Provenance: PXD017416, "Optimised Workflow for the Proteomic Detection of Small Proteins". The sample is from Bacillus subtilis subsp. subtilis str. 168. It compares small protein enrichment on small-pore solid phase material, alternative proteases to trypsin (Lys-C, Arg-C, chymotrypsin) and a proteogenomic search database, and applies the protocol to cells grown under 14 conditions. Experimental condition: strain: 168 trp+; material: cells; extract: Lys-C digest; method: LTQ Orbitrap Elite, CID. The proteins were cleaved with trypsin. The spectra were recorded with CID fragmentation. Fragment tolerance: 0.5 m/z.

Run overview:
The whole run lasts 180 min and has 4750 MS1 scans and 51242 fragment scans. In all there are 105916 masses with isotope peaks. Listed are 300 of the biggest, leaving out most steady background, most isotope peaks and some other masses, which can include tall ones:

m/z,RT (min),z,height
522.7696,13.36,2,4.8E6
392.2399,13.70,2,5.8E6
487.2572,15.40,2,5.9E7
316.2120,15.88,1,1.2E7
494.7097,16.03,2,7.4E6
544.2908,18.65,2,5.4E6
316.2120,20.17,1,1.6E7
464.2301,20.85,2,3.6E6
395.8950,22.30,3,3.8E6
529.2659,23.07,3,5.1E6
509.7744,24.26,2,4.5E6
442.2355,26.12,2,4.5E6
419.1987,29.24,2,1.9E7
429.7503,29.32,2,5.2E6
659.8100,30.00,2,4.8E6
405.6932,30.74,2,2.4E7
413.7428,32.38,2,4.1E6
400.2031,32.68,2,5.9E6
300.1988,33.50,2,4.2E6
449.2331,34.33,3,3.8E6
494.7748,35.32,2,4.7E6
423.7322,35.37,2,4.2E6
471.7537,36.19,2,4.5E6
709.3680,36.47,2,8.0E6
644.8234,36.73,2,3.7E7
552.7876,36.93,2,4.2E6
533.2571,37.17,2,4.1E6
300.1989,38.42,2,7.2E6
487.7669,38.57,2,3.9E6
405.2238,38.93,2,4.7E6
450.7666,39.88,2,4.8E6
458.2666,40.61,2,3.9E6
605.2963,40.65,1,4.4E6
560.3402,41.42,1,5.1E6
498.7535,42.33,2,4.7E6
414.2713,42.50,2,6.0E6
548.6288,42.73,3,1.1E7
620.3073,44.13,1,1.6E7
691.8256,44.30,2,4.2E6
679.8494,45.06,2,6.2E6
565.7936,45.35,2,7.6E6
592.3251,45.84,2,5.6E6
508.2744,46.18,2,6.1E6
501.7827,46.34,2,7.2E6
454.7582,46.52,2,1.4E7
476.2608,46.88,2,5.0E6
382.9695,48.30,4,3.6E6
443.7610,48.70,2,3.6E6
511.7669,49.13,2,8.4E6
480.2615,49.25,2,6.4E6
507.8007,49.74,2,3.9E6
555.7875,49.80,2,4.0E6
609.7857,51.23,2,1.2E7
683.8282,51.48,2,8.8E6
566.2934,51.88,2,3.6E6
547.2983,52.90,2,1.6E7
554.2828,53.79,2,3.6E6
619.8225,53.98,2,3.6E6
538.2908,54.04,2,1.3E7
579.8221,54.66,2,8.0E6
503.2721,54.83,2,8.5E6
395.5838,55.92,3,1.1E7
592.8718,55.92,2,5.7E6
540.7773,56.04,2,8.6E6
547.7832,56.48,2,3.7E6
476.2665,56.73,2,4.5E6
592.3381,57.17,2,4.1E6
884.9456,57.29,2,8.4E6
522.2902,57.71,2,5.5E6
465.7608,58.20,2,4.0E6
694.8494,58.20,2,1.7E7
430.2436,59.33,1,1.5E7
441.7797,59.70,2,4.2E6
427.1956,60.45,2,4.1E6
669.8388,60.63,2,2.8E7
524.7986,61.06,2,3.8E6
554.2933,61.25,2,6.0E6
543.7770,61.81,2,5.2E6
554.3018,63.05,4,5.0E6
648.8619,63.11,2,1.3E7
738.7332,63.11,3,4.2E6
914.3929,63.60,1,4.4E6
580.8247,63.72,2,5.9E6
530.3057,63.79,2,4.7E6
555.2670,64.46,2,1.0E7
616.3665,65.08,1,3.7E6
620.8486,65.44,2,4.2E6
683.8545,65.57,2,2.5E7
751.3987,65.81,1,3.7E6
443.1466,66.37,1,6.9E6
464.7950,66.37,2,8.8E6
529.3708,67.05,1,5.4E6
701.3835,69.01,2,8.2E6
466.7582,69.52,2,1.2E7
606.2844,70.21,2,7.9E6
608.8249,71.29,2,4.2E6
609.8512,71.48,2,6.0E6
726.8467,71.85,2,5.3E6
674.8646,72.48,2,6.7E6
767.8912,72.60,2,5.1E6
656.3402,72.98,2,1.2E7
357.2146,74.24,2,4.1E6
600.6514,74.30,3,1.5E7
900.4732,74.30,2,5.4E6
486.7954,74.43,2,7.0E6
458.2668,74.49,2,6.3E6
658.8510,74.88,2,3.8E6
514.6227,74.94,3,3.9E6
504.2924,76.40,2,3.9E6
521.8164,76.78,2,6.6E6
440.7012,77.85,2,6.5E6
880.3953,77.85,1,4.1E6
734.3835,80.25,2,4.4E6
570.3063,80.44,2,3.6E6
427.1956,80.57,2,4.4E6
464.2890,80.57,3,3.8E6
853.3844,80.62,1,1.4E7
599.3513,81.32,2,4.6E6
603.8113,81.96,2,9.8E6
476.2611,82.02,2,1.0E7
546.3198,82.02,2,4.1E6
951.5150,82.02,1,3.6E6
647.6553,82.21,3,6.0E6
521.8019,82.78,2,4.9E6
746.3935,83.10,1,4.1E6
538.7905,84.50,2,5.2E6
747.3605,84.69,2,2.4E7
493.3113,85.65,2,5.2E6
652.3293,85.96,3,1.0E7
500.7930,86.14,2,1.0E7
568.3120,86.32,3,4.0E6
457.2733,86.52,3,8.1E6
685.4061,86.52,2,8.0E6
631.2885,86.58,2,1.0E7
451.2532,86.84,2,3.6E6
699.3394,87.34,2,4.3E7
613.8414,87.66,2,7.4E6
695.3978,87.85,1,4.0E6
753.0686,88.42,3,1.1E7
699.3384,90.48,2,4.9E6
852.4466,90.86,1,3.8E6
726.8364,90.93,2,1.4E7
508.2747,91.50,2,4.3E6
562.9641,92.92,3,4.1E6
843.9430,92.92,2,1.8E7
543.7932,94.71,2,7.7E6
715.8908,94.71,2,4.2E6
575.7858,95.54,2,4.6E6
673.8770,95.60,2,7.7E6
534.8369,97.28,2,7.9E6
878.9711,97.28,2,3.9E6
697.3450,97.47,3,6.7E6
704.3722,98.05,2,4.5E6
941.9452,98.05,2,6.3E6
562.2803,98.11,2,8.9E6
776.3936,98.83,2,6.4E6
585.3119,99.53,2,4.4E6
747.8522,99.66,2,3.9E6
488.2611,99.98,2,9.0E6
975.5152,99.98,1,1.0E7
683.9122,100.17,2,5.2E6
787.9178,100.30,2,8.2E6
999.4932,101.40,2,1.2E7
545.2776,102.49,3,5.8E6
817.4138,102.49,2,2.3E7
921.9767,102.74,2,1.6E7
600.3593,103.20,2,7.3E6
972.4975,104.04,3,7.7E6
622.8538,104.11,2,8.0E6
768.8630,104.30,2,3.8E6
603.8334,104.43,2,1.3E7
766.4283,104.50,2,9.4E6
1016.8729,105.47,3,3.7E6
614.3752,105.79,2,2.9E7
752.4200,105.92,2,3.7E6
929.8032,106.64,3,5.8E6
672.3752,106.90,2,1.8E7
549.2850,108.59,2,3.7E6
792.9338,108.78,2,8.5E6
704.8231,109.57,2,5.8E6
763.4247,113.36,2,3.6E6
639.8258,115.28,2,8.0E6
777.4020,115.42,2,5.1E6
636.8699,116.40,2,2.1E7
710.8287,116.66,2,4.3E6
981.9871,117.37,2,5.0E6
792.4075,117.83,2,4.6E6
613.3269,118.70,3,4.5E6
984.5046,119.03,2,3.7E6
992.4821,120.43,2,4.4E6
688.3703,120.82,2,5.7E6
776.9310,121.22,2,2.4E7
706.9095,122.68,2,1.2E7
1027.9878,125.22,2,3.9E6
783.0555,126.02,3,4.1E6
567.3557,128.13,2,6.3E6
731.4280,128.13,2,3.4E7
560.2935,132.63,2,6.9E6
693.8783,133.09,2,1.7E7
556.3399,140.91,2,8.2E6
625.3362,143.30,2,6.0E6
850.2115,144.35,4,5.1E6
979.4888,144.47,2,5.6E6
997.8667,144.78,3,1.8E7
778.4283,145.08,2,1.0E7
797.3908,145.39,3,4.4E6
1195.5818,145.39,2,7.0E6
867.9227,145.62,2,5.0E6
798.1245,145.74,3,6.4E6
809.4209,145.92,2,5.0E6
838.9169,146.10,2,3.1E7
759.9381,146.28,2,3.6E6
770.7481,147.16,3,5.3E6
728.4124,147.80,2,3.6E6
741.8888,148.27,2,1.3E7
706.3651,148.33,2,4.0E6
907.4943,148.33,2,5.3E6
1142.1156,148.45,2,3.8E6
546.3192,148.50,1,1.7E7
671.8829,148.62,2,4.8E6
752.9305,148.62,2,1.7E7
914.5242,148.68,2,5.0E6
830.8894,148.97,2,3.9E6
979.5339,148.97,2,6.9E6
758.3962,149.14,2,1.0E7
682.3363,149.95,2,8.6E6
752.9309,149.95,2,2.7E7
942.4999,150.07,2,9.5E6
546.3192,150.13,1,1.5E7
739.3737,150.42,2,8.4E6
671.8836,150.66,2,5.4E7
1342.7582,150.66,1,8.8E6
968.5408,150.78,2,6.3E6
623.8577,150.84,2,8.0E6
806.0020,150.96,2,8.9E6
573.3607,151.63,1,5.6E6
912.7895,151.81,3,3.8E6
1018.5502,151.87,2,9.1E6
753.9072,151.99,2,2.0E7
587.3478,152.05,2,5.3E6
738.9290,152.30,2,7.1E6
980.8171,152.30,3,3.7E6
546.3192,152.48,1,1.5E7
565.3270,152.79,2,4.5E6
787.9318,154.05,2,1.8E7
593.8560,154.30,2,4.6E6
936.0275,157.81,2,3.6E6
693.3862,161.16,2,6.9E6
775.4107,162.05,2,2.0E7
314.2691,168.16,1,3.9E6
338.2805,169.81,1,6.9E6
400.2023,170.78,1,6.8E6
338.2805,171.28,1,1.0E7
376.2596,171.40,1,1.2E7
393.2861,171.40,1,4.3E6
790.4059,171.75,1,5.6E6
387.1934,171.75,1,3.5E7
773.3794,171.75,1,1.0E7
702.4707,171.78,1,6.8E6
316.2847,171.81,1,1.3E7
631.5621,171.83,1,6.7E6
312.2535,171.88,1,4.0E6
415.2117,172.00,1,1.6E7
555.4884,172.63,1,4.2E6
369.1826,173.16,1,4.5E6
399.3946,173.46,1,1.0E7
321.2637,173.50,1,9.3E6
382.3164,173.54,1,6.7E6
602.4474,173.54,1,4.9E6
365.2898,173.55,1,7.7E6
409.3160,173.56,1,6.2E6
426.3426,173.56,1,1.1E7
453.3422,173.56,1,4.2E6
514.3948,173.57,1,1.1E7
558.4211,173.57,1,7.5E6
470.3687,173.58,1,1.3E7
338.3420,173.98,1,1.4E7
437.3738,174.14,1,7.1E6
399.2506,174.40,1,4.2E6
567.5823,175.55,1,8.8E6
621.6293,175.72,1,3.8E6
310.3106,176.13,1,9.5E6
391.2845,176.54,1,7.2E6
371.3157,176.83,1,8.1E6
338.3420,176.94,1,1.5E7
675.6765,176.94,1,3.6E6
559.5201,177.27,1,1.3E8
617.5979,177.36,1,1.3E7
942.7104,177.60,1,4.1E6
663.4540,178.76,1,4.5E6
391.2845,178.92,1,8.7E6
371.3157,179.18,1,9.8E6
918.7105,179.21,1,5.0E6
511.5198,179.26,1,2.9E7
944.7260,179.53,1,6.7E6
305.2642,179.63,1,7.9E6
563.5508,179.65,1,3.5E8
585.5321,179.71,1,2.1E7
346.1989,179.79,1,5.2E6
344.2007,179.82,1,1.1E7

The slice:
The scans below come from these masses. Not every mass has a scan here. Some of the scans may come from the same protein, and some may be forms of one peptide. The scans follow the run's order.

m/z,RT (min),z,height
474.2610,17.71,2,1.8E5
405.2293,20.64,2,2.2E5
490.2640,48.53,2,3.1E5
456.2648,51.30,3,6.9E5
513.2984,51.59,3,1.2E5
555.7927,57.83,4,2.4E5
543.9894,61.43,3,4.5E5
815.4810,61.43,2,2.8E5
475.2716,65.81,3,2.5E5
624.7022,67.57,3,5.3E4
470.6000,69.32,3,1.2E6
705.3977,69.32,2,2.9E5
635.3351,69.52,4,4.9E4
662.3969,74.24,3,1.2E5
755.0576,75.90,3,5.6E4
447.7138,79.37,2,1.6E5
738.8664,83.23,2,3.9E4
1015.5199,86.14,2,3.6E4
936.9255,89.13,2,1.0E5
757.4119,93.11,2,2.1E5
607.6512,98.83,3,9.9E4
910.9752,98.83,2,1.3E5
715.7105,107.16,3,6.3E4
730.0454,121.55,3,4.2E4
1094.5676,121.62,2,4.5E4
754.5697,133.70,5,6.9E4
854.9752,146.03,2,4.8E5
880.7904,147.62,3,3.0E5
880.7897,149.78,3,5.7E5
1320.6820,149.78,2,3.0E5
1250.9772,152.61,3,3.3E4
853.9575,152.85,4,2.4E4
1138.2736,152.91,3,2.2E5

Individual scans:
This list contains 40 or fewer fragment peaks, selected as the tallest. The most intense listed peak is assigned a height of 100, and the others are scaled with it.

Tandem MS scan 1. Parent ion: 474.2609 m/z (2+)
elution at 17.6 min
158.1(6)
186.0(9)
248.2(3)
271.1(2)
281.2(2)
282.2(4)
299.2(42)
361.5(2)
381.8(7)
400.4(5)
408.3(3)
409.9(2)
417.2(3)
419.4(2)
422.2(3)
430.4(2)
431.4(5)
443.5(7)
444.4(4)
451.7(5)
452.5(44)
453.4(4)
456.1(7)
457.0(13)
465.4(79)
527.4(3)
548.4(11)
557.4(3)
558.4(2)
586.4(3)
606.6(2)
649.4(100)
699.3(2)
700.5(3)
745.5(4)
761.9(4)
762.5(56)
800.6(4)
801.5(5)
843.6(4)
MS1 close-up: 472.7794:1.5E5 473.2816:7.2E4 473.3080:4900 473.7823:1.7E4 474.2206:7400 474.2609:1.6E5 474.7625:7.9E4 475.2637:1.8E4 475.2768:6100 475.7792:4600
What each peak is: 158.1: a2, 186.0: b2, 248.2: y2, 281.2: b3-H2O, 282.2: b3-NH3, 299.2: b3, 381.8: y6 2+, 400.4: b4, 419.4: y3, 465.4: parent-H2O 2+, 548.4: y4, 649.4: y5, 700.5: b6, 745.5: y6-NH3, 762.5: y6, 801.5: b7
Proposed peptide: NAITEK[+43.0058]TK
Probability: 0.90
Protein: Aspartate aminotransferase (aspB, P53001)

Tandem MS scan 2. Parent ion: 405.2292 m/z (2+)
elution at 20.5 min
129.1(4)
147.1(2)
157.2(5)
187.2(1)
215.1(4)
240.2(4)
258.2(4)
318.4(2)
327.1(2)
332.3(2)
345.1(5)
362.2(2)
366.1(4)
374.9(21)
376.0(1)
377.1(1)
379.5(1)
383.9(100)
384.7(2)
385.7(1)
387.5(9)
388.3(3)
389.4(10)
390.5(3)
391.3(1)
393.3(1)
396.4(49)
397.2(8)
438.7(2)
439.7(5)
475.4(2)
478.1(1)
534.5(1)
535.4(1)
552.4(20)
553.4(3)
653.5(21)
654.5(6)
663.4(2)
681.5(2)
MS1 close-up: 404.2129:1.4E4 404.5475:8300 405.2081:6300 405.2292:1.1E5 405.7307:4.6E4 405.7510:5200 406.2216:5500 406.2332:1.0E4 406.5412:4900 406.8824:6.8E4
What each peak is: 157.2: b1, 240.2: b2-H2O, 389.4: y4, 390.5: y4 M+1, 396.4: parent-H2O 2+, 552.4: y5, 553.4: y5 M+1, 653.5: y6, 654.5: y6 M+1
Proposed peptide: [+43.0058]-LTYGGKK
Probability: 0.85
Protein: Aspartate aminotransferase (aspB, P53001)

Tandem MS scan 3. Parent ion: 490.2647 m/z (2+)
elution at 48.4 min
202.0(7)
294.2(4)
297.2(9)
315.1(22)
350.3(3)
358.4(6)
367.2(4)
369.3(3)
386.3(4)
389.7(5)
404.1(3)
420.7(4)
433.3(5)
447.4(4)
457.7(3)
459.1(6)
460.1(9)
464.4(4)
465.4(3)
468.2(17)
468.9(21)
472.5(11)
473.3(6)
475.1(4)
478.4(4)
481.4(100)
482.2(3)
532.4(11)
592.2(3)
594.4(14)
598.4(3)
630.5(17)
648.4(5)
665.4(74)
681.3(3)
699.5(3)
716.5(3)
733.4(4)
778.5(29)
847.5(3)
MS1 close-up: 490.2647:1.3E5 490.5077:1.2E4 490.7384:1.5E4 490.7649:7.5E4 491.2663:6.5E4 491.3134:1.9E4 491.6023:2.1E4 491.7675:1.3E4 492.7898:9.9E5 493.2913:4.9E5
What each peak is: 202.0: b2, 294.2: y2, 297.2: b3-H2O, 315.1: b3, 386.3: b4, 433.3: y7 2+, 465.4: y3, 481.4: parent-H2O 2+, 594.4: y4, 648.4: y5-NH3, 665.4: y5, 778.5: y6, 847.5: y7-H2O
Proposed peptide: NSIAEK[+43.0058]FK
Probability: 0.85
Protein: Aspartate aminotransferase (aspB, P53001)

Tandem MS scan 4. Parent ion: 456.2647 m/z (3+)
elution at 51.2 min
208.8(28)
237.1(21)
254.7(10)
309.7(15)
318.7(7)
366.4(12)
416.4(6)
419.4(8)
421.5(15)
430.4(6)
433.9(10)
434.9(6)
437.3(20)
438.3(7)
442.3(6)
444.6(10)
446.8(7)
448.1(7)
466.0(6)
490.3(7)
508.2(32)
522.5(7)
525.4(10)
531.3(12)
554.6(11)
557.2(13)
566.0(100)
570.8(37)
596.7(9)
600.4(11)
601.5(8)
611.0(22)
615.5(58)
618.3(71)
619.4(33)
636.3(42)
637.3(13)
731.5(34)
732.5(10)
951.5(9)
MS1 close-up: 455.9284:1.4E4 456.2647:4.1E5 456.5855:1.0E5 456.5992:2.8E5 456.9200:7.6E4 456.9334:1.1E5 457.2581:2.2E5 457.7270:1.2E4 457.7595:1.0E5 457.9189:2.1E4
What each peak is: 208.8: y3 2+, 237.1: b2, 254.7: b5 2+, 309.7: y5 2+ or b6-H2O 2+, 318.7: b6 2+, 366.4: y6 2+ or b7-H2O 2+, 416.4: y3, 430.4: y7 2+, 437.3: b4, 438.3: b4 M+1, 466.0: y8 2+, 490.3: b5-H2O, 508.2: b5, 522.5: y9 2+, 531.3: y4, 554.6: b10 2+, 566.0: y10 2+, 600.4: y5-H2O, 611.0: b11 2+, 615.5: y11 2+, 618.3: y5, 619.4: y5 M+1, 636.3: b6, 637.3: b6 M+1, 731.5: y6, 732.5: y6 M+1, 951.5: b9
Proposed peptide: HVSIAQLSDRLK
Probability: 0.99
Protein: Aspartate aminotransferase (aspB, P53001)

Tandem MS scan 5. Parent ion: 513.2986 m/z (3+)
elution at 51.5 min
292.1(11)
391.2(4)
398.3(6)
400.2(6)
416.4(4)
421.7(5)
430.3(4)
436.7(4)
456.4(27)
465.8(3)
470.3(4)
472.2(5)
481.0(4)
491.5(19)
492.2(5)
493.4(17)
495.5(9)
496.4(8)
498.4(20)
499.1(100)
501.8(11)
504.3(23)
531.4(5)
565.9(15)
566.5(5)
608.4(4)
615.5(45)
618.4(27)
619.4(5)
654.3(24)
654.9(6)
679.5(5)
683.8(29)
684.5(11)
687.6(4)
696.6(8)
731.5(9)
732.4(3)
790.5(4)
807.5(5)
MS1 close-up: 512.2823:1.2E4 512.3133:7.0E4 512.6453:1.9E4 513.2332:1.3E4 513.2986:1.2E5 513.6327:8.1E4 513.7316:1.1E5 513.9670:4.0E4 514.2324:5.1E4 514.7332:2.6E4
Relative to scan 4, this peptide measures about 171.10 Da heavier. The peaks in common include scan 4's y3, y4, y5, y6, y7 2+, y8 2+, y10 2+ and y11 2+. Shifted by that mass, divided by the ion's charge: scan 4's b4 to 608.4 (b5 here), b5 to 679.5 (b6 here), b6 to 807.5 (b7 here), b11 2+ to 696.6 (b12 2+ here).
What each peak is: 292.1: b2-NH3, 398.3: y3-H2O, 416.4: y3, 430.3: y7 2+, 456.4: y12 3+, 465.8: y8 2+, 495.5: b4 or b9-H2O 2+, 504.3: b9 2+, 531.4: y4, 565.9: y10 2+, 608.4: b5, 615.5: y11 2+, 618.4: y5, 619.4: y5 M+1, 679.5: b6, 683.8: y12 2+, 696.6: b12 2+, 731.5: y6, 732.4: y6 M+1, 807.5: b7
Proposed peptide: [+43.0058]-KHVSIAQLSDRLK
Probability: 0.70
Alternative assignments: K[+43.0058]HVSIAQLSDRLK (confidence 0.15)
Same sequence; the site is what is uncertain.
Protein: Aspartate aminotransferase (aspB, P53001)

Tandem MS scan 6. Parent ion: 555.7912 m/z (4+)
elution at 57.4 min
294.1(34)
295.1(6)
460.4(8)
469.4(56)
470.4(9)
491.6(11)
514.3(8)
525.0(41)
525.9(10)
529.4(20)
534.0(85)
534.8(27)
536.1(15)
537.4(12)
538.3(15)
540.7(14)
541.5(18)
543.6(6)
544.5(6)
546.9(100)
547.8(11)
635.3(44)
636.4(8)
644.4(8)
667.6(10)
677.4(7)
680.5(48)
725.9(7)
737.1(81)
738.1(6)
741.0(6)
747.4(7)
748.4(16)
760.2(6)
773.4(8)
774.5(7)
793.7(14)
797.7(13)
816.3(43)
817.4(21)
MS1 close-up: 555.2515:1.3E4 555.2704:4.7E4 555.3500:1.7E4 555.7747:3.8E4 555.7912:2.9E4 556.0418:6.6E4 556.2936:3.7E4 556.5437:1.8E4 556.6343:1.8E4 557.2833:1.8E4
What each peak is: 460.4: b7 2+, 514.3: b4, 536.1: y5, 635.3: y6, 636.4: y6 M+1, 680.5: b11 2+, 737.1: b12 2+, 748.4: y7, 793.7: b13 2+, 797.7: y14 2+
Proposed peptide: RDQNIEYKPSQIIVC[+57.0215]TGAK
Probability: 0.90
Protein: Aspartate aminotransferase (aspB, P53001)

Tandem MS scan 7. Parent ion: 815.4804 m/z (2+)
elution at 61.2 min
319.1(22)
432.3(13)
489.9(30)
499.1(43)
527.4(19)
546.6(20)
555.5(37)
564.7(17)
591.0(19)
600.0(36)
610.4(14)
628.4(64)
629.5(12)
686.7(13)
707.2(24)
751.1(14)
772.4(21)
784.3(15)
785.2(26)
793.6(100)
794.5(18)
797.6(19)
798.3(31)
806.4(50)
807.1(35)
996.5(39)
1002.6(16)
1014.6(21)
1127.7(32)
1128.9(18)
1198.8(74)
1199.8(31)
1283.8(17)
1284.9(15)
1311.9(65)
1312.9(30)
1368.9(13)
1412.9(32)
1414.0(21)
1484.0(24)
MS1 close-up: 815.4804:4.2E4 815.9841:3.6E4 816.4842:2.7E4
What each peak is: 432.3: y4, 527.4: b5, 600.0: b12 2+ or y12-H2O 2+, 610.4: b6-H2O, 628.4: b6, 629.5: b6 M+1, 707.2: b14 2+, 806.4: parent-H2O 2+, 996.5: b10-H2O, 1002.6: y10, 1014.6: b10, 1127.7: b11, 1128.9: b11 M+1, 1198.8: b12, 1199.8: b12 M+1, 1311.9: b13, 1312.9: b13 M+1, 1412.9: b14, 1414.0: b14 M+1, 1484.0: b15
Proposed peptide: RVSALTPSTTLAITAK
Probability: 0.99
Protein: Aspartate aminotransferase (aspB, P53001)

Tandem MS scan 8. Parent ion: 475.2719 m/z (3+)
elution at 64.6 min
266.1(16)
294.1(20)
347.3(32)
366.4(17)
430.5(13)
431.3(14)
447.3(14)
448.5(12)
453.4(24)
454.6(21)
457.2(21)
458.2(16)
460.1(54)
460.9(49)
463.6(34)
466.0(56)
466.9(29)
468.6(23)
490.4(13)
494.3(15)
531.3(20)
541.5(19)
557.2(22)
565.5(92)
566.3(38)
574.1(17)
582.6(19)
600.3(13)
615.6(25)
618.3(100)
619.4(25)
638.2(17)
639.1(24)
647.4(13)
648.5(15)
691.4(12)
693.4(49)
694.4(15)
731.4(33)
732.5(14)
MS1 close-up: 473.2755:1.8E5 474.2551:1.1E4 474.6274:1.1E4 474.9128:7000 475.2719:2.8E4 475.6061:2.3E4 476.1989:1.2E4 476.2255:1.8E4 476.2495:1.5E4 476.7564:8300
Compared with scan 4, the neutral mass is about 57.02 Da heavier. Shared peaks include scan 4's y4, y5, y6, y7 2+, y8 2+ and y11 2+. Shifted by that mass, divided by the ion's charge: scan 4's b2 to 294.1, b4 to 494.3, b6 to 693.4, b6 2+ to 347.3.
What each peak is: 266.1: a2 or y4 2+, 294.1: b2, 347.3: b6 2+, 366.4: y6 2+, 430.5: y7 2+, 447.3: b8 2+, 466.0: y8 2+, 494.3: b4, 531.3: y4, 600.3: y5-H2O, 615.6: y11 2+, 618.3: y5, 619.4: y5 M+1, 693.4: b6, 694.4: b6 M+1, 731.4: y6, 732.5: y6 M+1
Proposed peptide: [+57.0215]-HVSIAQLSDRLK
Probability: 0.80
Alternative assignments: H[+57.0215]VSIAQLSDRLK (confidence 0.10)
Same sequence; the site is what is uncertain.
Protein: Aspartate aminotransferase (aspB, P53001)

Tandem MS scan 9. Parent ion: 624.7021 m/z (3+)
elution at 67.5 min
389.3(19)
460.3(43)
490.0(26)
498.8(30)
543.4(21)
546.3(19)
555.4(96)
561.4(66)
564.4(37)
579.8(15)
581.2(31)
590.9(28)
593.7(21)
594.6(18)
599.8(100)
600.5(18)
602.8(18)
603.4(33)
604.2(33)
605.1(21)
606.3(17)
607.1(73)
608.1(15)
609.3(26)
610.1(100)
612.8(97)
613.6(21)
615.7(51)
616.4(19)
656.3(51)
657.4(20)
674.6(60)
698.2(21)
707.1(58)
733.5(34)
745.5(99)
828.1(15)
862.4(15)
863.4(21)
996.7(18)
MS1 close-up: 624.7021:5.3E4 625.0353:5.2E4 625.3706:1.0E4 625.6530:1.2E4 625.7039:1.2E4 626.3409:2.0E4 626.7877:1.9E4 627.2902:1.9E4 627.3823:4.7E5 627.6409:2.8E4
What each peak is: 389.3: y3, 460.3: y4, 543.4: y5-H2O, 561.4: y5, 564.4: b11 2+, 590.9: b12-H2O 2+, 599.8: b12 2+, 656.3: b13 2+, 674.6: y6, 698.2: b14-H2O 2+, 707.1: b14 2+, 745.5: y7, 828.1: b16 2+, 863.4: b17 2+, 996.7: b10-H2O
Proposed peptide: RVSALTPSTTLAITAK[+43.0058]AK
Probability: 0.40
Protein: Aspartate aminotransferase (aspB, P53001), if the peptide is right

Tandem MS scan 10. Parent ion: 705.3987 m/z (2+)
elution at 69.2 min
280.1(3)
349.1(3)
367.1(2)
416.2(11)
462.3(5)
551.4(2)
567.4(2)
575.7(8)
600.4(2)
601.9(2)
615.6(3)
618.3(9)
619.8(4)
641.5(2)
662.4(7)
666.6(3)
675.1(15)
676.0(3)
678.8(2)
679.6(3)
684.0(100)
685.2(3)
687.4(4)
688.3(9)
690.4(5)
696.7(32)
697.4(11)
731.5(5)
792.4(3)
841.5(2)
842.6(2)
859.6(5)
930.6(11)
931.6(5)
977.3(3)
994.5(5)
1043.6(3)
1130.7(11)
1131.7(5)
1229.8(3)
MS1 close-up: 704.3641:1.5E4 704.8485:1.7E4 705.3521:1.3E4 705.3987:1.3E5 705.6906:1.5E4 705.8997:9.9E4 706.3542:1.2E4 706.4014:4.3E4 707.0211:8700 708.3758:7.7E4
Against scan 4, the neutral mass is about 43.01 Da heavier. Recurring here: scan 4's y3, y5, y6 and y11 2+. Moved by the same mass: that scan's b2 to 280.1, b5 to 551.4, b9 to 994.5.
What each peak is: 280.1: b2, 349.1: b3-H2O, 367.1: b3, 416.2: y3, 462.3: b4-H2O, 551.4: b5, 600.4: y5-H2O, 615.6: y11 2+, 618.3: y5, 662.4: b6-NH3, 696.7: parent-H2O 2+, 731.5: y6, 792.4: b7, 841.5: y7-H2O, 859.6: y7, 930.6: y8, 931.6: y8 M+1, 994.5: b9, 1043.6: y9, 1130.7: y10, 1131.7: y10 M+1, 1229.8: y11
Proposed peptide: [+43.0058]-HVSIAQLSDRLK
Probability: 0.85
Protein: Aspartate aminotransferase (aspB, P53001)

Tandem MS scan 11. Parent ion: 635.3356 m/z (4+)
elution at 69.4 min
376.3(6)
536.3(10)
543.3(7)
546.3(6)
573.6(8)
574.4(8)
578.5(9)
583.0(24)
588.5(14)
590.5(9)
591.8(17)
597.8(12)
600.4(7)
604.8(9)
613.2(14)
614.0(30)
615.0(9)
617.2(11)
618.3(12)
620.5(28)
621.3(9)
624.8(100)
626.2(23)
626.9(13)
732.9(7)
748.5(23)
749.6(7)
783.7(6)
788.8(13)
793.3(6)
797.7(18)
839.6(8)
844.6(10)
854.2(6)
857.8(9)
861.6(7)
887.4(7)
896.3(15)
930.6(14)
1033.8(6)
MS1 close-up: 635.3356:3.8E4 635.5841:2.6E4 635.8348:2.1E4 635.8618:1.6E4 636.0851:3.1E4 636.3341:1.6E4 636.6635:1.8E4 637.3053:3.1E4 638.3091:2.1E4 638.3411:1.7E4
What each peak is: 376.3: y4, 536.3: y5, 578.5: y11-H2O 2+, 590.5: b4, 732.9: y13 2+, 748.5: y7, 749.6: y7 M+1, 783.7: y20 3+, 797.7: y14 2+, 839.6: b13 2+, 844.6: y8-NH3, 854.2: y15 2+, 861.6: y8, 896.3: b14 2+
Proposed peptide: [+43.0058]-FKRDQNIEYKPSQIIVC[+57.0215]TGAK
Probability: 0.30
Protein: Aspartate aminotransferase (aspB, P53001), if the peptide is right

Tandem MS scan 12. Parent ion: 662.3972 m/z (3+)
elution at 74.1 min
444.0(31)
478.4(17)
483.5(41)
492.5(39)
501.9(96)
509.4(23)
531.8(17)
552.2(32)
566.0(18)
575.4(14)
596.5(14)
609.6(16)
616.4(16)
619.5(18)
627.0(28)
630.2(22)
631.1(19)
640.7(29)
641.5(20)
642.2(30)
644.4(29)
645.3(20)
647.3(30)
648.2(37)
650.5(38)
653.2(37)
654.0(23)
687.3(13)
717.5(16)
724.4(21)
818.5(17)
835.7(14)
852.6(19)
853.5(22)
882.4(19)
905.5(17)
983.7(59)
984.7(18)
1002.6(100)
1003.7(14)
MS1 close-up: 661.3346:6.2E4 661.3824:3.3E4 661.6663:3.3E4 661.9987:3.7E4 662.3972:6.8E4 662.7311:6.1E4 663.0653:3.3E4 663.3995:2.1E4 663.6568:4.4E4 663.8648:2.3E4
What each peak is: 483.5: b9-H2O 2+, 492.5: b9 2+, 501.9: y10 2+, 552.2: y11 2+, 575.4: b11-H2O 2+, 616.4: y6, 644.4: y13 2+, 717.5: y7, 818.5: y8, 882.4: b8, 905.5: y9, 983.7: b9, 984.7: b9 M+1, 1002.6: y10, 1003.7: y10 M+1
Proposed peptide: [+43.0058]-LAKRVSALTPSTTLAITAK
Probability: 0.20
Alternative assignments: LAK[+43.0058]RVSALTPSTTLAITAK (confidence 0.20)
Same sequence; the site is what is uncertain.
Protein: Aspartate aminotransferase (aspB, P53001), if the peptide is right

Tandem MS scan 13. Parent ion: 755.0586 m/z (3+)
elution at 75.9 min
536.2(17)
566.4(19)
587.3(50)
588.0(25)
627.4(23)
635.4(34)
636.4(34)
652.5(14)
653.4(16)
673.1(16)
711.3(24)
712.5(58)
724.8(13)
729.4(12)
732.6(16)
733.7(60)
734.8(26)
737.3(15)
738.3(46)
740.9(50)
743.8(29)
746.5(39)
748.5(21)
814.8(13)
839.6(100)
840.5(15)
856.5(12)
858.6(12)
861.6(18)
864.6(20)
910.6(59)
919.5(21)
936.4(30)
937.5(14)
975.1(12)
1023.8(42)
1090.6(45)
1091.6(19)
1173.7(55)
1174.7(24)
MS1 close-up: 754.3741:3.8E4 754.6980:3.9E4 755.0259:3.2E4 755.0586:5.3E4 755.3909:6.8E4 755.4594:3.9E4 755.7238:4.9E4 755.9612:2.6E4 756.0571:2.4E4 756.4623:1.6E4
Compared with scan 6, the neutral mass is about 43.02 Da heavier. Recurring here: that scan's y5, y6 and y7. Moved by the same mass, divided by the ion's charge: scan 6's b13 2+ to 814.8.
What each peak is: 536.2: y5, 587.3: y11 2+, 627.4: b5, 635.4: y6, 673.1: y12 2+, 748.5: y7, 814.8: b13 2+, 861.6: y8, 864.6: b14 2+, 919.5: b7, 1023.8: b17 2+, 1090.6: b8, 1091.6: b8 M+1, 1173.7: y11, 1174.7: y11 M+1
Proposed peptide: RDQNIEYK[+43.0058]PSQIIVC[+57.0215]TGAK
Probability: 0.65
Alternative assignments: [+43.0058]-RDQNIEYKPSQIIVC[+57.0215]TGAK (confidence 0.25)
Same sequence; the site is what is uncertain.
Protein: Aspartate aminotransferase (aspB, P53001)

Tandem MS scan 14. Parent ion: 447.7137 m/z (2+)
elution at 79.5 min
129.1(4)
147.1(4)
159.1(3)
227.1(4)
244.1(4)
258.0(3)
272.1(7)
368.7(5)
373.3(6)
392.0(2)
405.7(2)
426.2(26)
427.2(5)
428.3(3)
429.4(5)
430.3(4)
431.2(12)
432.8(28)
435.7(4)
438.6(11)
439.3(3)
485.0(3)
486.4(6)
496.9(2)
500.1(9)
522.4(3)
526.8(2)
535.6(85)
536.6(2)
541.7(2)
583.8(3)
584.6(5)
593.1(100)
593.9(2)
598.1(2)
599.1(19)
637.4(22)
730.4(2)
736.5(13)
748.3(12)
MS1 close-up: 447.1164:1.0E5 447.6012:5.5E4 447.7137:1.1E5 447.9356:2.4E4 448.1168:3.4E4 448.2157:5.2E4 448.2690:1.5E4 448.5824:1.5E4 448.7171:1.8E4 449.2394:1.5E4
What each peak is: 129.1: y1-H2O, 147.1: y1, 159.1: b1, 373.3: b3, 438.6: parent-H2O 2+, 522.4: y4, 637.4: y5, 730.4: b6-H2O, 736.5: y6, 748.3: b6
Proposed peptide: [+43.0058]-DVDEFVK
Probability: 0.40
Protein: Aspartate aminotransferase (aspB, P53001), if the peptide is right

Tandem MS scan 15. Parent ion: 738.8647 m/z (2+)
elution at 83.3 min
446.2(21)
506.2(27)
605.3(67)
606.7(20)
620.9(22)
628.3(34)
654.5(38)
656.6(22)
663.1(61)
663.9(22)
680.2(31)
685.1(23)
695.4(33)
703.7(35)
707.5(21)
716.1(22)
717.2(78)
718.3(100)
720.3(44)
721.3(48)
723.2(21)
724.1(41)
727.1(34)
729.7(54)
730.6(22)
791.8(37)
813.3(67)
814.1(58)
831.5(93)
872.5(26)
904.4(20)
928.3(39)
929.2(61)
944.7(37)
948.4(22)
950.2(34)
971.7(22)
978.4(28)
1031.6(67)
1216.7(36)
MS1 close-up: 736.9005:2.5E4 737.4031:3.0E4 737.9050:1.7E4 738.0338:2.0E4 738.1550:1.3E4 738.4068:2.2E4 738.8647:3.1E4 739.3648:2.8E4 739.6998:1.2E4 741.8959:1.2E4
What each peak is: 446.2: b4, 506.2: y4, 605.3: y5, 628.3: b6-H2O, 718.3: y6, 729.7: parent-H2O 2+, 831.5: y7, 872.5: b8, 944.7: y8, 971.7: b9, 1031.6: y9, 1216.7: y11
Proposed peptide: MENASILIVDDEK
Probability: 0.99
Protein: Transcriptional regulatory protein YvrH (yvrH, P94504)

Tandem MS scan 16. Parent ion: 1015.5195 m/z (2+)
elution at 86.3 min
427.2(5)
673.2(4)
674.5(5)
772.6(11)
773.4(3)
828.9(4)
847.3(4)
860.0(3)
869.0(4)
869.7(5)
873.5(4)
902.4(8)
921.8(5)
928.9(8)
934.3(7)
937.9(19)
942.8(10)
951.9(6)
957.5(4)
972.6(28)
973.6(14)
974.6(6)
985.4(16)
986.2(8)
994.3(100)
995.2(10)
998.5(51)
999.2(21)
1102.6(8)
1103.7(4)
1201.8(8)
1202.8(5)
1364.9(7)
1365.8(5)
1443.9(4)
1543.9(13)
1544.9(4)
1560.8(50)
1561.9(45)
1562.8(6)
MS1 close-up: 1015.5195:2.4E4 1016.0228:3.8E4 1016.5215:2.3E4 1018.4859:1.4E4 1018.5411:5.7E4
What each peak is: 674.5: y5, 873.5: y15 2+, 902.4: y16 2+, 928.9: b9 or y17-H2O 2+, 937.9: y17 2+, 942.8: b17 2+, 1102.6: y9, 1103.7: y9 M+1, 1201.8: y10, 1202.8: y10 M+1, 1364.9: y11, 1365.8: y11 M+1, 1543.9: y13-NH3, 1544.9: y13-NH3 M+1, 1560.8: y13, 1561.9: y13 M+1
Proposed peptide: [+43.0058]-LAGGKPVYVEGLEENHFK
Probability: 0.85
Protein: Aspartate aminotransferase (aspB, P53001)

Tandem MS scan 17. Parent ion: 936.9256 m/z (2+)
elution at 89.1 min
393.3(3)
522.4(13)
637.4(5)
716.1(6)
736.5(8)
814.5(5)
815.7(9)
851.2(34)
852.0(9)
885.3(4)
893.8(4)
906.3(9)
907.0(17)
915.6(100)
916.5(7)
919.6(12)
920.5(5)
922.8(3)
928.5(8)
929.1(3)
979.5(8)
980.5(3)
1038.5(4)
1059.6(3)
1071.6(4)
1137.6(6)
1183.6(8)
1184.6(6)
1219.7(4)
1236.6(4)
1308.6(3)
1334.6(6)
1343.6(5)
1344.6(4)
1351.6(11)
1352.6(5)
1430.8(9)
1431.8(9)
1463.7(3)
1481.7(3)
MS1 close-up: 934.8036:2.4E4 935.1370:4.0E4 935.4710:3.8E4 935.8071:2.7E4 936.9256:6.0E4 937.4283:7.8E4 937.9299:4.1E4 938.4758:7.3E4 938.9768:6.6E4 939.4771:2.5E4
What each peak is: 393.3: y3, 522.4: y4, 637.4: y5, 716.1: y12 2+, 736.5: y6, 814.5: b14 2+, 815.7: y14 2+, 851.2: y15 2+, 979.5: y8, 980.5: y8 M+1, 1137.6: b10, 1183.6: y10, 1184.6: y10 M+1, 1219.7: b11-NH3, 1236.6: b11, 1334.6: b12-NH3, 1343.6: y11, 1344.6: y11 M+1, 1351.6: b12, 1352.6: b12 M+1, 1430.8: y12, 1431.8: y12 M+1, 1463.7: b13-NH3
Proposed peptide: [+43.0058]-EAAQSC[+57.0215]GFKDVDEFVK
Probability: 0.80
Protein: Aspartate aminotransferase (aspB, P53001), if the peptide is right

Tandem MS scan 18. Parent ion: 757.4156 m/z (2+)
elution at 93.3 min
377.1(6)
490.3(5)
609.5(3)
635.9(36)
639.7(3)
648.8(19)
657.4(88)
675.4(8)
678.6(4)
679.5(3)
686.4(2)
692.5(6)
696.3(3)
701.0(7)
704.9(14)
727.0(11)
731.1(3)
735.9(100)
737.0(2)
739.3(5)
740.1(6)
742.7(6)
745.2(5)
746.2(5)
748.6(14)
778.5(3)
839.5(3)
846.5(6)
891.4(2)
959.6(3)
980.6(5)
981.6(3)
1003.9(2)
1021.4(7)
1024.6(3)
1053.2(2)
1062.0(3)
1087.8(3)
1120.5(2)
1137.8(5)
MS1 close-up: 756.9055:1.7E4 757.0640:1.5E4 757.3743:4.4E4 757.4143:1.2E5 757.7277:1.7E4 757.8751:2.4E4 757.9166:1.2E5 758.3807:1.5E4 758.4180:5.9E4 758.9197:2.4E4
What each peak is: 377.1: y3, 490.3: y4, 648.8: y11-H2O 2+ or y11-NH3 2+, 657.4: y11 2+, 675.4: y6, 701.0: y12 2+, 748.6: parent-H2O 2+, 839.5: b7, 846.5: y7, 959.6: y8, 1024.6: b9, 1120.5: b10-NH3
Proposed peptide: ISPEQLK[+43.0058]NAITEK
Probability: 0.90
Protein: Aspartate aminotransferase (aspB, P53001)

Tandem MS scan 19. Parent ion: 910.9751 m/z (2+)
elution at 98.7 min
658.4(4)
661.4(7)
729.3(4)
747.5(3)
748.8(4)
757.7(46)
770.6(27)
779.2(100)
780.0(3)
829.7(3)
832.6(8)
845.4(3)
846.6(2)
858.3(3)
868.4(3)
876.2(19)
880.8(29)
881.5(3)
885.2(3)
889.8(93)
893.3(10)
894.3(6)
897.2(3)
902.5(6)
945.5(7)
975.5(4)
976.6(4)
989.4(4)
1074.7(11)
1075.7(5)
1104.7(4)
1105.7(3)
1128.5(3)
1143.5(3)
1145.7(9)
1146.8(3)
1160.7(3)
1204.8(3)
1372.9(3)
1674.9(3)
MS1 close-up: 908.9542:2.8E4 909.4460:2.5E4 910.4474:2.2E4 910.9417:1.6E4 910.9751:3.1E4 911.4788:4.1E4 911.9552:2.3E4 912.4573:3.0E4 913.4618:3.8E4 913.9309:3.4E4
What each peak is: 661.4: y6, 729.3: b8-H2O, 747.5: b8, 779.2: y15 2+, 832.6: y7, 945.5: y8, 989.4: b10, 1074.7: y9, 1075.7: y9 M+1, 1143.5: b11-NH3, 1145.7: y10, 1146.8: y10 M+1, 1160.7: b11, 1372.9: y13, 1674.9: b16
Proposed peptide: YTPSGGLAELK[+43.0058]NSIAEK
Probability: 0.90
Protein: Aspartate aminotransferase (aspB, P53001)

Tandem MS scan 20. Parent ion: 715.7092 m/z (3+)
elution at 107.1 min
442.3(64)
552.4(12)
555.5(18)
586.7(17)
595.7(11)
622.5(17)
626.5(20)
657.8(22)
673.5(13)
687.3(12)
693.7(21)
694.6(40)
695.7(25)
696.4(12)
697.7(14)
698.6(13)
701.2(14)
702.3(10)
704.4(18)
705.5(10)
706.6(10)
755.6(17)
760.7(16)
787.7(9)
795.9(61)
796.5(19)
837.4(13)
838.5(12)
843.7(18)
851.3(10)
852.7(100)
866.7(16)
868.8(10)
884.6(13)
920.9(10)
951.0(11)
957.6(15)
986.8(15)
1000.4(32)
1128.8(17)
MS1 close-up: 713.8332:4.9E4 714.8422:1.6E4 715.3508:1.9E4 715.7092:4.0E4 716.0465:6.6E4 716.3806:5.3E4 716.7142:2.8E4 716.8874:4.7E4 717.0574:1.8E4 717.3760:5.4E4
What each peak is: 442.3: y4, 552.4: b10 2+, 555.5: y5, 622.5: b12-H2O 2+, 626.5: y6, 755.6: y7, 760.7: b14 2+, 795.9: b15 2+, 852.7: b16 2+, 884.6: y8, 1000.4: b19 2+
Proposed peptide: EGYRNILDAASAEEAIPVVK
Probability: 0.90
Protein: Transcriptional regulatory protein YvrH (yvrH, P94504)

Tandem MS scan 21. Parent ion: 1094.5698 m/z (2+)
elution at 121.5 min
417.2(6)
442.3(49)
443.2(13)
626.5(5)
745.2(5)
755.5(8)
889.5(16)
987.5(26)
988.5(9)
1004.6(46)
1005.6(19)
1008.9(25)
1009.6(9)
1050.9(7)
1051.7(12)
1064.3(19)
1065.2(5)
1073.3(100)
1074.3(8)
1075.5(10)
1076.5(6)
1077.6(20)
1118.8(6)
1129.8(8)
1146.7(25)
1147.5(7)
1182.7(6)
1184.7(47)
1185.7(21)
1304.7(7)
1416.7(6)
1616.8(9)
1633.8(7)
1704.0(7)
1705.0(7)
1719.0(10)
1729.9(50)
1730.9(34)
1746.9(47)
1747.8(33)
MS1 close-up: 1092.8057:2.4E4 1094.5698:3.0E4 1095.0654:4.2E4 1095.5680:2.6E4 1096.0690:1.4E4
Against scan 20, this peptide measures about 43.02 Da heavier. The peaks in common include that scan's y4, y6 and y7.
What each peak is: 442.3: y4, 443.2: y4 M+1, 626.5: y6, 755.5: y7, 889.5: b7, 987.5: b8-NH3, 988.5: b8-NH3 M+1, 1004.6: b8, 1005.6: b8 M+1, 1008.9: y19 2+, 1075.5: b9, 1076.5: b9 M+1, 1118.8: a10, 1146.7: b10, 1147.5: b10 M+1, 1184.7: y12, 1185.7: y12 M+1, 1304.7: b12, 1416.7: b13-NH3, 1616.8: b15-NH3, 1633.8: b15, 1729.9: b16-NH3, 1730.9: b16-NH3 M+1, 1746.9: b16, 1747.8: b16 M+1
Proposed peptide: [+43.0058]-EGYRNILDAASAEEAIPVVK
Probability: 0.85
Protein: Transcriptional regulatory protein YvrH (yvrH, P94504)

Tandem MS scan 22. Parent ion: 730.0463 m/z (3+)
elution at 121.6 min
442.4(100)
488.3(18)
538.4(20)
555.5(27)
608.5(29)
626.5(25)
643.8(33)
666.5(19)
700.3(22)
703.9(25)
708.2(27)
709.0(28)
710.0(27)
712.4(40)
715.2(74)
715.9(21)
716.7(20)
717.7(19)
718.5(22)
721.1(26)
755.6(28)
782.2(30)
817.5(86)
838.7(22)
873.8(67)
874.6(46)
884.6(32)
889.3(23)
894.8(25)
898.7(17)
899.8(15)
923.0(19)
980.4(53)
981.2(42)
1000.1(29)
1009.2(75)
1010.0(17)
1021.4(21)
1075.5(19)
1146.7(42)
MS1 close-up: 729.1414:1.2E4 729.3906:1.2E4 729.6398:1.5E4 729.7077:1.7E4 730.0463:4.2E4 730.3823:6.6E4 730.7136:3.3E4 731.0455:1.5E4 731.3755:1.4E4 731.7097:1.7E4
The same neutral mass as scan 21, at another charge and at about the same time. Recurring here: that scan's b9, b10, y4, y6 and y7.
What each peak is: 442.4: y4, 538.4: y5-NH3 or b9 2+, 555.5: y5, 608.5: y6-H2O or b11-H2O 2+, 626.5: y6, 643.8: b12-H2O 2+, 755.6: y7, 782.2: b14 2+, 817.5: b15 2+, 873.8: b16 2+, 884.6: y8, 898.7: y17 2+, 980.4: y18 2+, 1075.5: b9, 1146.7: b10
Proposed peptide: [+43.0058]-EGYRNILDAASAEEAIPVVK
Probability: 0.80
Protein: Transcriptional regulatory protein YvrH (yvrH, P94504), if the peptide is right

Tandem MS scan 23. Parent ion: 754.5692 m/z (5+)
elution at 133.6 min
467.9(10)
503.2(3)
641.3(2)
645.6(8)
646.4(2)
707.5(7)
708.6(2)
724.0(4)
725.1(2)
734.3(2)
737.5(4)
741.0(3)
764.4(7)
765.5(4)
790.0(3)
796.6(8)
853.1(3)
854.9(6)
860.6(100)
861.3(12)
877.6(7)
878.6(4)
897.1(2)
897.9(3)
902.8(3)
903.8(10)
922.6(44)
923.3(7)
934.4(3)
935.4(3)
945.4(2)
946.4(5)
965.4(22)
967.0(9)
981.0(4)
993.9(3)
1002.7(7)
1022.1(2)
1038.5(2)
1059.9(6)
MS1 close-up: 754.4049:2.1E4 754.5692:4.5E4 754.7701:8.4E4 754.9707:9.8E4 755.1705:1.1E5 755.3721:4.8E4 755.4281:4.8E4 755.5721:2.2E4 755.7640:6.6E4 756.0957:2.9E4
What each peak is: 467.9: b10 2+, 707.5: b7, 708.6: b7 M+1, 764.4: b8, 765.5: b8 M+1, 877.6: b9, 878.6: b9 M+1
Proposed peptide: [+43.0058]-AAGHDVIGLGAGEPDFNTPQHIIDAAVRSMNEGHTK
Probability: 0.30
Protein: Aspartate aminotransferase (aspB, P53001), if the peptide is right

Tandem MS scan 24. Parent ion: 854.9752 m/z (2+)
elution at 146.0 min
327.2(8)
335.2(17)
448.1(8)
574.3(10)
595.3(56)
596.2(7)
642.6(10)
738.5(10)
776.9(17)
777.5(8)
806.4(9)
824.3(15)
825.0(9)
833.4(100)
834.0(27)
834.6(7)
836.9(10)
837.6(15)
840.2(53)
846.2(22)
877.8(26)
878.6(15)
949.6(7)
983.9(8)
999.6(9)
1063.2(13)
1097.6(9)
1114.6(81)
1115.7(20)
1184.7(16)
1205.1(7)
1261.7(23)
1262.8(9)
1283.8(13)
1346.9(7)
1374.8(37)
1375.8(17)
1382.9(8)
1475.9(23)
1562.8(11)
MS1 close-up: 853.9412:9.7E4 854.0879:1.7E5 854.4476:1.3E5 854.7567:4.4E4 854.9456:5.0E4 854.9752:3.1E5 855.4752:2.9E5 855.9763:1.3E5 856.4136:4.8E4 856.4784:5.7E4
What each peak is: 327.2: b3, 335.2: y3, 448.1: y4, 595.3: y5, 596.2: y5 M+1, 642.6: y11 2+, 738.5: b7, 776.9: y14 2+, 806.4: y7-H2O, 824.3: y7, 846.2: parent-H2O 2+, 999.6: b9, 1097.6: b10-NH3, 1114.6: b10, 1115.7: b10 M+1, 1184.7: y10, 1261.7: b11, 1262.8: b11 M+1, 1283.8: y11, 1346.9: a12, 1374.8: b12, 1375.8: b12 M+1, 1382.9: y12, 1475.9: b13, 1562.8: b14
Proposed peptide: [+43.0058]-IGIVVGRFNDFITSK
Probability: 0.85
Protein: 6,7-dimethyl-8-ribityllumazine synthase (ribH, P11998)

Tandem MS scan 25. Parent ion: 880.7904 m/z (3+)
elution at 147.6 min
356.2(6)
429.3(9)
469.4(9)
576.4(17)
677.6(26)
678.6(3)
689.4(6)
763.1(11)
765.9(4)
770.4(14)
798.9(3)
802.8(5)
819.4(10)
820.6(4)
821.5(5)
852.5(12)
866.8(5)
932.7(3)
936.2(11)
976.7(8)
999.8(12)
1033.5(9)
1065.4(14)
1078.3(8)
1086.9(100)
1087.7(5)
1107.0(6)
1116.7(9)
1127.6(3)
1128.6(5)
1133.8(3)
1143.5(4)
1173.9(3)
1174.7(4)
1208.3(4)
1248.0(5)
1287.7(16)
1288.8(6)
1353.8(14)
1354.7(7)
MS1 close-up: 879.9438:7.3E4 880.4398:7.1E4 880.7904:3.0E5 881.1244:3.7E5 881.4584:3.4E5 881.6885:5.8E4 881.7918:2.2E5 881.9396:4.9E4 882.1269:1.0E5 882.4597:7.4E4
What each peak is: 356.2: b3, 429.3: y4, 469.4: b4, 576.4: y5, 677.6: y12 2+, 689.4: y6, 763.1: y13 2+, 770.4: b7, 821.5: b15 2+, 852.5: y7, 936.2: y16 2+, 976.7: b17 2+, 999.8: y8, 1033.5: b18 2+, 1086.9: y19 2+, 1116.7: b10, 1127.6: y10, 1248.0: b22 2+, 1287.7: b11, 1288.8: b11 M+1, 1353.8: y12, 1354.7: y12 M+1
Proposed peptide: LIEIPGFSC[+57.0215]VK[+43.0058]PEGAFYLFPNAK
Probability: 0.90
Protein: Aspartate aminotransferase (aspB, P53001)

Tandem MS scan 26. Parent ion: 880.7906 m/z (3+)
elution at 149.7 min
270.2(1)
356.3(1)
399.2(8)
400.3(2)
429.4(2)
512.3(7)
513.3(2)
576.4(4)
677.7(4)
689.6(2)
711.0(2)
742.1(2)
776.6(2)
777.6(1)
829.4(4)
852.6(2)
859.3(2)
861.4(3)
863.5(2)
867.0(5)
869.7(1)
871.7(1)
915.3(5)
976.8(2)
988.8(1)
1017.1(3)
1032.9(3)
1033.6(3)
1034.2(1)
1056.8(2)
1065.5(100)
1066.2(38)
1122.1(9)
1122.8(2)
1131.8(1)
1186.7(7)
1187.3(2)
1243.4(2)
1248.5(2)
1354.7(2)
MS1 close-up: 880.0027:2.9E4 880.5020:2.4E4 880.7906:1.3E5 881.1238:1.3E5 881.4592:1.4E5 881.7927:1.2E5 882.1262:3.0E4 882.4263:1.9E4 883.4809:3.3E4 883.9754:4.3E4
What each peak is: 399.2: b3, 400.3: b3 M+1, 429.4: y4, 512.3: b4, 513.3: b4 M+1, 576.4: y5, 677.7: y12 2+, 852.6: y7
Proposed peptide: [+43.0058]-LIEIPGFSC[+57.0215]VKPEGAFYLFPNAK
Probability: 0.40
Protein: Aspartate aminotransferase (aspB, P53001), if the peptide is right

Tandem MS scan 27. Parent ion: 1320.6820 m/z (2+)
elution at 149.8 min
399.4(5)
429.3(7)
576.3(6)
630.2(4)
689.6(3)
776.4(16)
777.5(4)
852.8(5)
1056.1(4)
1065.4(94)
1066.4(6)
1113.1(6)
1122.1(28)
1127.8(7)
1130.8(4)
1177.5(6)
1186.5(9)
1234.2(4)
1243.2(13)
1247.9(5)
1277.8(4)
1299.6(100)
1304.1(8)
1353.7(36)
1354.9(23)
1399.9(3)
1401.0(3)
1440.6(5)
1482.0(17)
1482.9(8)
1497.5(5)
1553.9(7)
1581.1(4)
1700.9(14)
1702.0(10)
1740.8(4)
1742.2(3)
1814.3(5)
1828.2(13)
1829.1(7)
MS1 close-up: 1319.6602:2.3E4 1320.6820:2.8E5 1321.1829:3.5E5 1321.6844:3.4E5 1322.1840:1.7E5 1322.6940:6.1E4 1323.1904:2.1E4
Same neutral mass as scan 25, in a different charge state, but 2 min later. A modification may sit on another residue here, which would move the fragments between the two sites. Shared peaks include scan 25's b22 2+, y4, y5, y6, y7, y10 and y12.
What each peak is: 399.4: b3, 429.3: y4, 576.3: y5, 689.6: y6, 852.8: y7, 1056.1: y19-H2O 2+, 1065.4: y19 2+, 1127.8: y10, 1186.5: y21 2+, 1247.9: b22 2+, 1353.7: y12, 1482.0: y13, 1482.9: y13 M+1, 1553.9: b14-NH3, 1581.1: y14, 1740.8: y15, 1828.2: y16, 1829.1: y16 M+1
Proposed peptide: [+43.0058]-LIEIPGFSC[+57.0215]VKPEGAFYLFPNAK
Probability: 0.80
Protein: Aspartate aminotransferase (aspB, P53001), if the peptide is right

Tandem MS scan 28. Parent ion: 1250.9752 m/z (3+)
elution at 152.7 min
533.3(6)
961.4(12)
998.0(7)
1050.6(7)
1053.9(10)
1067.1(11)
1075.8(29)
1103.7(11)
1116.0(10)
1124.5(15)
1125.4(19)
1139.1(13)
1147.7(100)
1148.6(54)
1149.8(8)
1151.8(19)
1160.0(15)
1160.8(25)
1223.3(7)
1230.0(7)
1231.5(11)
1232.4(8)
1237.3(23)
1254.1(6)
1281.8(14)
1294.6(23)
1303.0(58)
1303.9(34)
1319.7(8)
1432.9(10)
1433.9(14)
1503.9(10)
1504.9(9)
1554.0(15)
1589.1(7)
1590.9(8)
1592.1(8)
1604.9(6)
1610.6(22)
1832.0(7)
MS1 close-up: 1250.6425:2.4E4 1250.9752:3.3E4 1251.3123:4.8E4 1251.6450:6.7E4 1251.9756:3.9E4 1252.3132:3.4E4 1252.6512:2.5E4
What each peak is: 533.3: y5, 961.4: b18 2+, 1050.6: y10, 1124.5: b21 2+, 1139.1: y21 2+, 1147.7: y11, 1148.6: y11 M+1, 1160.0: b22 2+, 1303.0: b24 2+, 1319.7: b12, 1432.9: y13, 1503.9: y14, 1504.9: y14 M+1, 1590.9: b15, 1592.1: b15 M+1
Proposed peptide: [+43.0058]-LLSGAEDALLRHGVDTNDIDVAWVPGAFEIPFAAK
Probability: 0.30
Protein: 6,7-dimethyl-8-ribityllumazine synthase (ribH, P11998), if the peptide is right

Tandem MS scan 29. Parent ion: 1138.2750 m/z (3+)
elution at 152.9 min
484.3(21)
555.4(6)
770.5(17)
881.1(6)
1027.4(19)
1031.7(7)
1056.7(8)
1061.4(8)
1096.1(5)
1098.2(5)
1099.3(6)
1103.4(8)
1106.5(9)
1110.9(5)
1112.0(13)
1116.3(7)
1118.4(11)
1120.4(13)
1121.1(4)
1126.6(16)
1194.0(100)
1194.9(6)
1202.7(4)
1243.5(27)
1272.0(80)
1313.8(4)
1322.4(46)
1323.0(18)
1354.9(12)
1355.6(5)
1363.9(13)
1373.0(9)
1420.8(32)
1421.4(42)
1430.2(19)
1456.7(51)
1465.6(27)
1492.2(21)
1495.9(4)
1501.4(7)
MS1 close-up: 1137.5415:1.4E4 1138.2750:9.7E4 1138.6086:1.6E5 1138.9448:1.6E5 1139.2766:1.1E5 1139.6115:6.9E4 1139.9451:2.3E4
What each peak is: 484.3: b5, 555.4: b6, 770.5: b8, 1027.4: b11, 1096.1: y20 2+, 1106.5: b12-H2O, 1194.0: y22 2+, 1243.5: y23 2+, 1272.0: y24 2+, 1322.4: y25 2+, 1363.9: y26-H2O 2+, 1373.0: y26 2+, 1420.8: y27-H2O 2+, 1430.2: y27 2+, 1465.6: y28 2+, 1492.2: y29-H2O 2+ or y29-NH3 2+
Proposed peptide: [+43.0058]-GIAQAANTTGVPVIFGIVTTENIEQAIERAGTK
Probability: 0.35
Protein: 6,7-dimethyl-8-ribityllumazine synthase (ribH, P11998), if the peptide is right

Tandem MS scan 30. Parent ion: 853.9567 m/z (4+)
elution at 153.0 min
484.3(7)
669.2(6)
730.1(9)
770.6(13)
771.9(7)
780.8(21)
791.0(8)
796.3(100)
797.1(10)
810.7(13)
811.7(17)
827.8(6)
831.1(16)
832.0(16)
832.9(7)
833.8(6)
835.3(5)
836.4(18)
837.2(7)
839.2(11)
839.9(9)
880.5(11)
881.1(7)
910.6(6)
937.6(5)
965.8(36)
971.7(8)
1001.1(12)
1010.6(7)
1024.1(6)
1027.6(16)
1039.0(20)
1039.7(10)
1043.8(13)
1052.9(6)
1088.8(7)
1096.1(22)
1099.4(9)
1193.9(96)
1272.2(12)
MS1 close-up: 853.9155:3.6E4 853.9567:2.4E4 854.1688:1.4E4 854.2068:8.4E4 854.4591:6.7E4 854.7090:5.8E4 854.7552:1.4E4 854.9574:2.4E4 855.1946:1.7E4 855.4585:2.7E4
What each peak is: 484.3: b5, 730.1: y13 2+, 770.6: b8, 796.3: y22 3+, 831.1: y15 2+, 880.5: y16 2+, 965.8: y18 2+, 1001.1: y29 3+, 1010.6: b11-NH3, 1027.6: b11, 1039.0: y19 2+, 1043.8: y30 3+, 1096.1: y20 2+, 1193.9: y22 2+
Proposed peptide: [+43.0058]-GIAQAANTTGVPVIFGIVTTENIEQAIERAGTK
Probability: 0.35
Protein: 6,7-dimethyl-8-ribityllumazine synthase (ribH, P11998), if the peptide is right

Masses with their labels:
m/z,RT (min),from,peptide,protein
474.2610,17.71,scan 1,NAITEK[+43.0058]TK,aspB
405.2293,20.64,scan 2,[+43.0058]-LTYGGKK,aspB
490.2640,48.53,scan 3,NSIAEK[+43.0058]FK,aspB
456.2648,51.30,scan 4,HVSIAQLSDRLK,aspB
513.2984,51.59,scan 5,[+43.0058]-KHVSIAQLSDRLK (site uncertain),aspB
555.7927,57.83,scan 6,RDQNIEYKPSQIIVC[+57.0215]TGAK,aspB
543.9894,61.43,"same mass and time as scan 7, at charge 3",RVSALTPSTTLAITAK,aspB
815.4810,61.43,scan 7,RVSALTPSTTLAITAK,aspB
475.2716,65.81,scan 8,[+57.0215]-HVSIAQLSDRLK (site uncertain),aspB
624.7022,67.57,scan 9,RVSALTPSTTLAITAK[+43.0058]AK (only a guess),"aspB, if the peptide is right"
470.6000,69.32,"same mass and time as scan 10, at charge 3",[+43.0058]-HVSIAQLSDRLK,aspB
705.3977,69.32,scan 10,[+43.0058]-HVSIAQLSDRLK,aspB
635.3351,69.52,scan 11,[+43.0058]-FKRDQNIEYKPSQIIVC[+57.0215]TGAK (only a guess),"aspB, if the peptide is right"
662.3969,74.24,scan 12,[+43.0058]-LAKRVSALTPSTTLAITAK (only a guess),"aspB, if the peptide is right"
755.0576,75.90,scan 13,RDQNIEYK[+43.0058]PSQIIVC[+57.0215]TGAK (site uncertain),aspB
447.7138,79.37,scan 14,[+43.0058]-DVDEFVK (only a guess),"aspB, if the peptide is right"
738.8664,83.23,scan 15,MENASILIVDDEK,yvrH
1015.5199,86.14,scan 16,[+43.0058]-LAGGKPVYVEGLEENHFK,aspB
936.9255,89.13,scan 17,[+43.0058]-EAAQSC[+57.0215]GFKDVDEFVK (uncertain),"aspB, if the peptide is right"
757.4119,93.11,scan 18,ISPEQLK[+43.0058]NAITEK,aspB
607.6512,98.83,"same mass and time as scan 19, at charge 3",YTPSGGLAELK[+43.0058]NSIAEK,aspB
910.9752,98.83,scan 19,YTPSGGLAELK[+43.0058]NSIAEK,aspB
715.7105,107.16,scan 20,EGYRNILDAASAEEAIPVVK,yvrH
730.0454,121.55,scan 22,[+43.0058]-EGYRNILDAASAEEAIPVVK (uncertain),"yvrH, if the peptide is right"
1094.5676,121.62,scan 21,[+43.0058]-EGYRNILDAASAEEAIPVVK,yvrH
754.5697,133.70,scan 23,[+43.0058]-AAGHDVIGLGAGEPDFNTPQHIIDAAVRSMNEGHTK (only a guess),"aspB, if the peptide is right"
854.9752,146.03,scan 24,[+43.0058]-IGIVVGRFNDFITSK,ribH
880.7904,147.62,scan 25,LIEIPGFSC[+57.0215]VK[+43.0058]PEGAFYLFPNAK,aspB
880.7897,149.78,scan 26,[+43.0058]-LIEIPGFSC[+57.0215]VKPEGAFYLFPNAK (only a guess),"aspB, if the peptide is right"
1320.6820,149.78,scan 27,[+43.0058]-LIEIPGFSC[+57.0215]VKPEGAFYLFPNAK (uncertain),"aspB, if the peptide is right"
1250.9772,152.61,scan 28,[+43.0058]-LLSGAEDALLRHGVDTNDIDVAWVPGAFEIPFAAK (only a guess),"ribH, if the peptide is right"
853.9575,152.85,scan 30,[+43.0058]-GIAQAANTTGVPVIFGIVTTENIEQAIERAGTK (only a guess),"ribH, if the peptide is right"
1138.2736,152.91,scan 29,[+43.0058]-GIAQAANTTGVPVIFGIVTTENIEQAIERAGTK (only a guess),"ribH, if the peptide is right"

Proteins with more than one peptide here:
- Scans 1, 2, 3, 4, 5, 6, 7, 8, 10, 13, 16, 18, 19 and 25: 11 peptides of Aspartate aminotransferase (aspB, P53001). These scans cover residues 6-21, 63-100, 133-165, 208-226 and 307-329 of its 393 residues. Scans 9, 11, 12, 14, 17, 23, 26 and 27 may belong here too.
- Scans 15, 20 and 21: 2 peptides of Transcriptional regulatory protein YvrH (yvrH, P94504). These scans cover residues 1-13 and 26-45 of its 237 residues. Scan 22 may belong here too.